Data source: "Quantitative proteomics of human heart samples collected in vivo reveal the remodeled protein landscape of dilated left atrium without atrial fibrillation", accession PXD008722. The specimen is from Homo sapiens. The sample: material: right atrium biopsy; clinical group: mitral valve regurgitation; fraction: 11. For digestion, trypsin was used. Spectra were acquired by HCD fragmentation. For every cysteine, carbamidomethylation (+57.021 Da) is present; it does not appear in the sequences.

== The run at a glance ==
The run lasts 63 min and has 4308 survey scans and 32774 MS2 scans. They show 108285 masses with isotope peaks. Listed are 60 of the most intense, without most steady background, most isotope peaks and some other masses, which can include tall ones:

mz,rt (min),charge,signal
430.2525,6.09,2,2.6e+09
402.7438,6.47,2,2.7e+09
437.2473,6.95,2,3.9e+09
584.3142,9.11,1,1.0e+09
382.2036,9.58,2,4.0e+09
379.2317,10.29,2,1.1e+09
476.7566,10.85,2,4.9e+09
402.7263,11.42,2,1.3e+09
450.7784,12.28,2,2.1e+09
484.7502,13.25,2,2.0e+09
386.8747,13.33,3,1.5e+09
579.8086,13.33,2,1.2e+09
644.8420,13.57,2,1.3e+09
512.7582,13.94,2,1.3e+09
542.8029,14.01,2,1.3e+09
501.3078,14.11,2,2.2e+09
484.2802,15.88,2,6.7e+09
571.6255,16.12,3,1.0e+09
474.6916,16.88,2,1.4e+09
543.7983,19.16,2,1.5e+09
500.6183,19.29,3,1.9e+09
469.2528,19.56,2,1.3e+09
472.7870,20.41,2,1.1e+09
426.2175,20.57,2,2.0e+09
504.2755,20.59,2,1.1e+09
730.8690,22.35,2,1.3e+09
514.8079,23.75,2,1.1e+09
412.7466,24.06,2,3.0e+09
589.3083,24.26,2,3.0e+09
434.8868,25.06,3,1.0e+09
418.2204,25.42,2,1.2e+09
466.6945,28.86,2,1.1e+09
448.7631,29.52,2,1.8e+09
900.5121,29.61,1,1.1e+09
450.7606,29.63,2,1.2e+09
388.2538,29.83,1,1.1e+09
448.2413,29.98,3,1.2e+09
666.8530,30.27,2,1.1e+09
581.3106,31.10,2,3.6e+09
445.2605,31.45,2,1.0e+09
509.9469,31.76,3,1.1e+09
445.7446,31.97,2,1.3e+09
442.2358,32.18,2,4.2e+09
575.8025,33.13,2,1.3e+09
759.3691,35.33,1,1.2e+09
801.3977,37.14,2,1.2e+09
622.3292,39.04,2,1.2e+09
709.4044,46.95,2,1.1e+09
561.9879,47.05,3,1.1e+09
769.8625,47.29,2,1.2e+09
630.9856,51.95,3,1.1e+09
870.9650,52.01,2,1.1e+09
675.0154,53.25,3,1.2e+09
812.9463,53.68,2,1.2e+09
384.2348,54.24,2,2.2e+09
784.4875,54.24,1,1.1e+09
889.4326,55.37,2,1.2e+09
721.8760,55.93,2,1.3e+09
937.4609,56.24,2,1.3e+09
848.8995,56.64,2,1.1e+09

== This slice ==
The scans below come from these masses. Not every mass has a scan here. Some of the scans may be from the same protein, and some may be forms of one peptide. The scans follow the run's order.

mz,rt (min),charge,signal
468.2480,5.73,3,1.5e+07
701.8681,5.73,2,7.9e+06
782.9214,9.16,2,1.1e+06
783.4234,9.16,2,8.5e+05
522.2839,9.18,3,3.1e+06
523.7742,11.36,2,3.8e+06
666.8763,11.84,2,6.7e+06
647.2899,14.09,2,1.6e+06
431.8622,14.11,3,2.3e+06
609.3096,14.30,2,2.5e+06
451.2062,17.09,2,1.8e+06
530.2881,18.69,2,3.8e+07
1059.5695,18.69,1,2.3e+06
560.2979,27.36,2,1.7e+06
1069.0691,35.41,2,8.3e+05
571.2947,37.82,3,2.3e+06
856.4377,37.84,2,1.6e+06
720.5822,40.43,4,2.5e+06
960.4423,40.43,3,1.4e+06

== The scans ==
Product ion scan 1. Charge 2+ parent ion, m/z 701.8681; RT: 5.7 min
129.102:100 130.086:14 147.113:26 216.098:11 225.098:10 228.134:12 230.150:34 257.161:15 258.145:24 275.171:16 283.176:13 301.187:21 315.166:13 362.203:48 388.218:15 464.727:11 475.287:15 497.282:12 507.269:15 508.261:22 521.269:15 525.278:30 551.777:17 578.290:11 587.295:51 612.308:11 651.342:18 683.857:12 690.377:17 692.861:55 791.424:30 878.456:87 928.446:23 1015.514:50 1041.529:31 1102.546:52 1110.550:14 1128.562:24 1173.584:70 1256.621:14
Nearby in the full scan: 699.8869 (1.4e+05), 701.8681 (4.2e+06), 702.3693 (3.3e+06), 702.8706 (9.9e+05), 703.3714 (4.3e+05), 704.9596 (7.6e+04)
Peak labels: 147.113 y1; 275.171 y2; 362.203 y3; 475.287 y4; 690.377 y6; 791.424 y7; 878.456 y8; 1015.514 y9; 508.261 y9^2; 1102.546 y10; 551.777 y10^2; 1173.584 y11; 587.295 y11^2; 651.342 y12^2; 230.150 b2; 301.187 b3; 388.218 b4; 525.278 b5; 612.308 b6; 928.446 b9; 464.727 b9^2; 1041.529 b10; 521.269 b10^2; 1128.562 b11; 1256.621 b12; 129.102 y1-H2O; 130.086 y1-NH3; 257.161 y2-H2O; 258.145 y2-NH3; 578.290 y11-H2O^2; 283.176 b3-H2O; 507.269 b5-H2O; 1110.550 b11-H2O; 497.282 a5; 692.861 p-H2O^2; 216.098 internal SQ; 225.098 internal SH
Best match: TKASHSTSQLSQK 99%

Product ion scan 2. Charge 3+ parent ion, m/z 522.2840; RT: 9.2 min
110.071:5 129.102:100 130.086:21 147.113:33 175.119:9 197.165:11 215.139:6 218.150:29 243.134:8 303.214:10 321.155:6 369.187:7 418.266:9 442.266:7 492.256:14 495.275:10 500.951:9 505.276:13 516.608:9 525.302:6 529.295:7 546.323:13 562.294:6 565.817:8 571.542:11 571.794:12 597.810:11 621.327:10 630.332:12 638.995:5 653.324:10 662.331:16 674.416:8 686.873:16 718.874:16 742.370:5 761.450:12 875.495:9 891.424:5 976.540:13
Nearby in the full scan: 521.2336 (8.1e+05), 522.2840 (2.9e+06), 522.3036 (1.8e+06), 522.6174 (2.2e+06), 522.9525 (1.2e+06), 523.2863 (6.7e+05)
Peak labels: 147.113 y1; 218.150 y2; 418.266 y4; 546.323 y5; 674.416 y6; 761.450 y7; 875.495 y8; 976.540 y9; 562.294 y10^2; 597.810 y11^2; 662.331 y12^2; 718.874 y13^2; 442.266 b4; 891.424 b8; 129.102 y1-H2O; 130.086 y1-NH3; 529.295 y5-NH3; 630.332 y12-CH4SO^2; 653.324 y12-H2O^2; 686.873 y13-CH4SO^2; 525.302 b5-CH4SO; 500.951 p-CH4SO^3; 516.608 p-NH3^3; 215.139 internal LE-CO; 243.134 internal LE
Best match: KLEAM[+15.9949]TNSKQSIAK 99%

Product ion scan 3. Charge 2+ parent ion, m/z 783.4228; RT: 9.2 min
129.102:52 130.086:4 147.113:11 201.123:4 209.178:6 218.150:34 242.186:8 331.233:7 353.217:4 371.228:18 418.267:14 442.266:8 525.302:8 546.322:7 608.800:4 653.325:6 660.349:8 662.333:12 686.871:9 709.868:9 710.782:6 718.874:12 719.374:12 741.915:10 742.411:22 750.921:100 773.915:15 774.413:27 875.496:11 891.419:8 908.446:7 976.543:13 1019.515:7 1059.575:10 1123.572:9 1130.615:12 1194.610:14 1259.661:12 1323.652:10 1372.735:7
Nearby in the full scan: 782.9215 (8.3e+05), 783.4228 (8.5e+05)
Peak labels: 147.113 y1; 218.150 y2; 331.233 y3; 418.267 y4; 546.322 y5; 875.496 y8; 976.543 y9; 1123.572 y10; 1194.610 y11; 1323.652 y12; 662.333 y12^2; 718.874 y13^2; 242.186 b2; 371.228 b3; 442.266 b4; 891.419 b8; 1019.515 b9; 709.868 b13^2; 129.102 y1-H2O; 130.086 y1-NH3; 201.123 y2-NH3; 1059.575 y10-CH4SO; 1130.615 y11-CH4SO; 1259.661 y12-CH4SO; 653.325 y12-H2O^2; 1372.735 y13-CH4SO; 686.871 y13-CH4SO^2; 353.217 b3-H2O; 525.302 b5-CH4SO; 608.800 b11-H2O^2; 750.921 p-CH4SO^2; 773.915 p-H2O^2; 774.413 p-NH3^2; 719.374 y13^2 isotope
Best match: KLEAM[+15.9949]TNSKQSIAK with an M+1 precursor 99%

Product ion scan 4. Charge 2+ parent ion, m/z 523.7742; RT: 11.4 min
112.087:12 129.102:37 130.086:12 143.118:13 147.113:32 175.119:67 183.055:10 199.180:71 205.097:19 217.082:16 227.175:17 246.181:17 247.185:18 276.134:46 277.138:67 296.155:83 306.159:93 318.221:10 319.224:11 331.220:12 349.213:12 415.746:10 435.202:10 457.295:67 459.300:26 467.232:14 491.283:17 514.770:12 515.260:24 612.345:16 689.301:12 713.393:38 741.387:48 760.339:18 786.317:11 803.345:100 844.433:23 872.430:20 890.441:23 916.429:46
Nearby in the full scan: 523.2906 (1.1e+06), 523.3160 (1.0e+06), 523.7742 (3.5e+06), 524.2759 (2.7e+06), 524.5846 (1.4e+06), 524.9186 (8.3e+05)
Peak labels: 175.119 y1; 306.159 y2; 435.202 y3; 296.155 y4^2; 467.232 y7^2; 227.175 b2; 612.345 b5; 741.387 b6; 872.430 b7; 689.301 y5-NH3; 803.345 y6-NH3; 916.429 y7-NH3; 199.180 a2; 713.393 a6; 844.433 a7; 514.770 p-H2O^2; 515.260 p-NH3^2; 112.087 imm R-NH3
Best match: IINDREMR 99%

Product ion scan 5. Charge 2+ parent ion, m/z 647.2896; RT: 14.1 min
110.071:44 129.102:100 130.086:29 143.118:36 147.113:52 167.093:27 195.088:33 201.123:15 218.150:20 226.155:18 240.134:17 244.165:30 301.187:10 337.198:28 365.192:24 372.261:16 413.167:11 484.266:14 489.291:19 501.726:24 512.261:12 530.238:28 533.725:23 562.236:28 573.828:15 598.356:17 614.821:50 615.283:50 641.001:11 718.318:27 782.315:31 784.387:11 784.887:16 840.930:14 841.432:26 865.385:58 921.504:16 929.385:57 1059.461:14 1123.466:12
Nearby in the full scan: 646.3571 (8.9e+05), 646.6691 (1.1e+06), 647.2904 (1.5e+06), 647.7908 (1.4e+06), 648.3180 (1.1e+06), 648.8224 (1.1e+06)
Peak labels: 147.113 y1; 218.150 y2; 782.315 y6; 533.725 y8^2; 1123.466 y9; 562.236 y9^2; 365.192 b4; 512.261 b5; 929.385 b8; 129.102 y1-H2O; 130.086 y1-NH3; 201.123 y2-NH3; 301.187 y3-CH4SO; 718.318 y6-CH4SO; 865.385 y7-CH4SO; 501.726 y8-CH4SO^2; 1059.461 y9-CH4SO; 530.238 y9-CH4SO^2; 143.118 a2; 337.198 a4; 484.266 a5; 110.071 imm H
Best match: GIGHFCQEM[+15.9949]AK 99%

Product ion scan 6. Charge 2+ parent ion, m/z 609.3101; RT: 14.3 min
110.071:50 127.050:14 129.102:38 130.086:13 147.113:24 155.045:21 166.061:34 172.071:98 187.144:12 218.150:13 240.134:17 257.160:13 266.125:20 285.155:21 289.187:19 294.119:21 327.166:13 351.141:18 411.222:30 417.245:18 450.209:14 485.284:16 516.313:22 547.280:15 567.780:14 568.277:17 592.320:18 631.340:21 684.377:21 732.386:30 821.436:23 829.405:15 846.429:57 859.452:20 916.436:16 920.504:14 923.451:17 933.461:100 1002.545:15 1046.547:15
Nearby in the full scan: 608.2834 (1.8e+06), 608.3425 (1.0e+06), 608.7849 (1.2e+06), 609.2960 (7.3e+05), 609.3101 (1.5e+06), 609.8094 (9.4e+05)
Peak labels: 147.113 y1; 218.150 y2; 289.187 y3; 417.245 y4; 516.313 y5; 631.340 y6; 732.386 y7; 846.429 y8; 933.461 y9; 1046.547 y10; 172.071 b2; 285.155 b3; 129.102 y1-H2O; 130.086 y1-NH3; 829.405 y8-NH3; 916.436 y9-NH3; 155.045 b2-NH3; 257.160 a3
Best match: GNLSNTDVQAAK 99%

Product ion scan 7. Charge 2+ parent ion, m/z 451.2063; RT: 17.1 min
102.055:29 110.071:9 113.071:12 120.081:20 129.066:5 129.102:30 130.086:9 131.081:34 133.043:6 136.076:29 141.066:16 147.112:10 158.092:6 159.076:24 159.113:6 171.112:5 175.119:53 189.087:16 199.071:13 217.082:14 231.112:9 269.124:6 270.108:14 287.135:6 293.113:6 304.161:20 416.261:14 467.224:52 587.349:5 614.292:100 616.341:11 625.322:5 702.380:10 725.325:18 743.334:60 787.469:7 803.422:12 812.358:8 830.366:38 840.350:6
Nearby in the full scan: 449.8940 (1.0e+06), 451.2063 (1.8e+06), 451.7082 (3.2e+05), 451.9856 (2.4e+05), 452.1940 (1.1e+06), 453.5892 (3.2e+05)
Peak labels: 175.119 y1; 304.161 y2; 467.224 y3; 614.292 y4; 743.334 y5; 830.366 y6; 159.076 b2; 158.092 y1-NH3; 287.135 y2-NH3; 725.325 y5-H2O; 812.358 y6-H2O; 141.066 b2-H2O; 270.108 b3-H2O; 131.081 a2; 189.087 internal SE-CO; 199.071 internal SE-H2O; 217.082 internal SE; 293.113 internal YE; 102.055 imm E; 120.081 imm F; 136.076 imm Y
Best match: ASEFYER 99%

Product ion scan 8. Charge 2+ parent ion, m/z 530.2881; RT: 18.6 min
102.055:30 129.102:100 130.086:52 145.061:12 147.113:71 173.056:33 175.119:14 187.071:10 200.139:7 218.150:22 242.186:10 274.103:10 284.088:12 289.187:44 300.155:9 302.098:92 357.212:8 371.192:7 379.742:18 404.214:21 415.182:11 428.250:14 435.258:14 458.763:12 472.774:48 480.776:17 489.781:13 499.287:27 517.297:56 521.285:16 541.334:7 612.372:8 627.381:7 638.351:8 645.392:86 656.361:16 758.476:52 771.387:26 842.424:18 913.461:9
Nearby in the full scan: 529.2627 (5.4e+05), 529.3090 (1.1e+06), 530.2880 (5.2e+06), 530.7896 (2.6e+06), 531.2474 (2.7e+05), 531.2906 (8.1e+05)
Peak labels: 147.113 y1; 218.150 y2; 289.187 y3; 404.214 y4; 517.297 y5; 645.392 y6; 758.476 y7; 379.742 y7^2; 472.774 y9^2; 173.056 b2; 302.098 b3; 415.182 b4; 656.361 b6; 771.387 b7; 842.424 b8; 913.461 b9; 129.102 y1-H2O; 130.086 y1-NH3; 200.139 y2-H2O; 499.287 y5-H2O; 627.381 y6-H2O; 435.258 y8-H2O^2; 284.088 b3-H2O; 638.351 b6-H2O; 145.061 a2; 274.103 a3; 521.285 p-H2O^2; 187.071 internal GE; 242.186 internal IK; 300.155 internal GEI; 357.212 internal KLD; 371.192 internal LDAA; 428.250 internal GEIK; 102.055 imm E
Best match: DGEIKLDAAK 99%

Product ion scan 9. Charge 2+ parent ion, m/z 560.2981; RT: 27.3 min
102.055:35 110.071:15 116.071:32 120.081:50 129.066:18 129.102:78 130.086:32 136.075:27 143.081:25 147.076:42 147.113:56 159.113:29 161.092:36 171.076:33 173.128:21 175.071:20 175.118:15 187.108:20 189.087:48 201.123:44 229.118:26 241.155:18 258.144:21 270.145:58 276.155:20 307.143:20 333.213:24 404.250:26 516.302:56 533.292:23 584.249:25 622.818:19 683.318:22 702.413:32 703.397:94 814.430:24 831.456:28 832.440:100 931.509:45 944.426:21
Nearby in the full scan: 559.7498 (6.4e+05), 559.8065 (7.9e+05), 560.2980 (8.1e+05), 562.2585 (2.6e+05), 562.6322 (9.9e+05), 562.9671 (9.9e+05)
Peak labels: 147.113 y1; 333.213 y3; 404.250 y4; 533.292 y5; 703.397 y7; 832.440 y8; 931.509 y9; 189.087 b2; 129.102 y1-H2O; 130.086 y1-NH3; 258.144 y5-H2O^2; 814.430 y8-H2O; 171.076 b2-H2O; 270.145 b3-H2O; 161.092 a2; 159.113 internal SV-CO; 173.128 internal TV-CO; 187.108 internal SV; 201.123 internal TV; 229.118 internal VE; 102.055 imm E
Best match: STVEGIQ[+0.9840]ASVK 99%

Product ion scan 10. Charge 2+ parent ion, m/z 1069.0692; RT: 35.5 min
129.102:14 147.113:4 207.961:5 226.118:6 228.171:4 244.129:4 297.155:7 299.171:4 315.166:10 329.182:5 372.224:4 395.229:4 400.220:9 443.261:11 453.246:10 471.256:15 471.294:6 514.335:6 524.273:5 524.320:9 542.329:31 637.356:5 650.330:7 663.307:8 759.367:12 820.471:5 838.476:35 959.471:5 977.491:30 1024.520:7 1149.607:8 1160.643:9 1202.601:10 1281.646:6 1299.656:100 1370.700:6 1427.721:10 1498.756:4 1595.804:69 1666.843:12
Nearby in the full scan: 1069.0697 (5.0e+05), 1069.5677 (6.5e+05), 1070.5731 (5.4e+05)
Peak labels: 147.113 y1; 395.229 y3; 524.273 y4; 637.356 y5; 977.491 y8; 1202.601 y10; 1299.656 y11; 650.330 y11^2; 1370.700 y12; 1427.721 y13; 1498.756 y14; 1595.804 y15; 1666.843 y16; 228.171 b2; 471.294 b5; 542.329 b6; 838.476 b10; 1160.643 b13; 129.102 y1-H2O; 1281.646 y11-H2O; 524.320 b6-H2O; 820.471 b10-H2O; 514.335 a6; 226.118 internal PQ; 244.129 internal ATA; 297.155 internal APAG; 315.166 internal ATAA; 372.224 internal KATA; 663.307 internal PPQPQD
Best match: VKATAAPAGAPPQPQDLEFTK 99%

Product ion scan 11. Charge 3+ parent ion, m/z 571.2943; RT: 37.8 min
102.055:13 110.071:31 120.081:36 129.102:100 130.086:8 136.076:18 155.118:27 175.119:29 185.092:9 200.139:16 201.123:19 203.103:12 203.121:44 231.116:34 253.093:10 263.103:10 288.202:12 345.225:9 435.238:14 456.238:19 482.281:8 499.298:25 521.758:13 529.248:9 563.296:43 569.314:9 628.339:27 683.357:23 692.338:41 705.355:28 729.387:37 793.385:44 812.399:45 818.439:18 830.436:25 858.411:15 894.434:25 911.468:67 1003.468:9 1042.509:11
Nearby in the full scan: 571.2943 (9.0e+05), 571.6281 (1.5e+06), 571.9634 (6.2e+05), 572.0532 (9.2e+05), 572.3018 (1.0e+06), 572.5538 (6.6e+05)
Peak labels: 175.119 y1; 288.202 y2; 435.238 y3; 563.296 y4; 692.338 y5; 793.385 y6; 894.434 y7; 200.139 b2; 705.355 b7; 818.439 b8; 499.298 y4-CH4SO; 628.339 y5-CH4SO; 729.387 y6-CH4SO; 830.436 y7-CH4SO; 812.399 y14-NH3^2; 102.055 imm E; 120.081 imm F
Best match: AKFDVSGLTTEQM[+15.9949]LR 99%

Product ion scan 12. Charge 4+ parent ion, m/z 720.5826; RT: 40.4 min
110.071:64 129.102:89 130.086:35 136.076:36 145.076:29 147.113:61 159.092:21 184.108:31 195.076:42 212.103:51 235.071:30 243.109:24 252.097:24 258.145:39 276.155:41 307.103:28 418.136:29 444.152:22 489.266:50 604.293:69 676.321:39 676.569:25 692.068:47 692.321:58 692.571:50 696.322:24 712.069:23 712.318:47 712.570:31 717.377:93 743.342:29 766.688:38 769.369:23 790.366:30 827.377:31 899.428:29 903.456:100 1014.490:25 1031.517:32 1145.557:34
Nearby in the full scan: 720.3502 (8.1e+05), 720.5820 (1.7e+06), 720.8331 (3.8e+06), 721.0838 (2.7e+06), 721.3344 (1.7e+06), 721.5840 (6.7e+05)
Peak labels: 147.113 y1; 276.155 y2; 489.266 y4; 604.293 y5; 717.377 y6; 903.456 y7; 1031.517 y8; 1145.557 y9; 899.428 y14^2; 766.688 y18^3; 790.366 y19^3; 692.068 y23^4; 212.103 b2; 129.102 y1-H2O; 130.086 y1-NH3; 258.145 y2-H2O; 1014.490 y8-NH3; 195.076 b2-NH3; 252.097 b3-NH3; 184.108 a2; 243.109 internal NQ; 110.071 imm H; 136.076 imm Y; 159.092 imm W; 692.321 y23^4 isotope; 692.571 y23^4 2nd isotope
Best match: NPGNQAAYEHFETM[+15.9949]KNQWIDNVEK 99%

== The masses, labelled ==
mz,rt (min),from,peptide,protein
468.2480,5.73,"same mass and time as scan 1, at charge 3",TKASHSTSQLSQK,WDR37
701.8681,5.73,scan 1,TKASHSTSQLSQK,WDR37
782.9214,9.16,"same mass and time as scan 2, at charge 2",KLEAM[+15.9949]TNSKQSIAK,VCL
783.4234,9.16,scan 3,KLEAM[+15.9949]TNSKQSIAK with an M+1 precursor,VCL
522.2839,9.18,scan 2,KLEAM[+15.9949]TNSKQSIAK,VCL
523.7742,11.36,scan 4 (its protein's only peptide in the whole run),IINDREMR,ARF6 (rests on one peptide)
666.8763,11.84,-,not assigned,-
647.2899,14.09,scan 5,GIGHFCQEM[+15.9949]AK,SDSL
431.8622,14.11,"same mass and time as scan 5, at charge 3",GIGHFCQEM[+15.9949]AK,SDSL
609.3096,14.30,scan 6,GNLSNTDVQAAK,UQCRC2
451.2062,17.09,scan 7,ASEFYER,GPSM1
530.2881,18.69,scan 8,DGEIKLDAAK,SGCD
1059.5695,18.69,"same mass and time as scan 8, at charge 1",DGEIKLDAAK,SGCD
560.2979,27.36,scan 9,STVEGIQ[+0.9840]ASVK,VCL
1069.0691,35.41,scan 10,VKATAAPAGAPPQPQDLEFTK,UQCRC2
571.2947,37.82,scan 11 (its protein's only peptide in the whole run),AKFDVSGLTTEQM[+15.9949]LR,PRUNE1 (rests on one peptide)
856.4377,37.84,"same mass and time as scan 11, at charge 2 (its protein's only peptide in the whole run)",AKFDVSGLTTEQM[+15.9949]LR,PRUNE1 (rests on one peptide)
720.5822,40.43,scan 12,NPGNQAAYEHFETM[+15.9949]KNQWIDNVEK,VCL
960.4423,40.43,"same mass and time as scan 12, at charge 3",NPGNQAAYEHFETM[+15.9949]KNQWIDNVEK,VCL

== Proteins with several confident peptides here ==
- Scans 2, 3, 9 and 12: 3 peptides of Vinculin (VCL, P18206). These scans cover residues 373-386, 656-666 and 685-708 of its 1134 residues.
- Scans 6 and 10: 2 peptides of Cytochrome b-c1 complex subunit 2, mitochondrial (UQCRC2, P22695). These scans cover residues 22-42 and 364-375 of its 453 residues.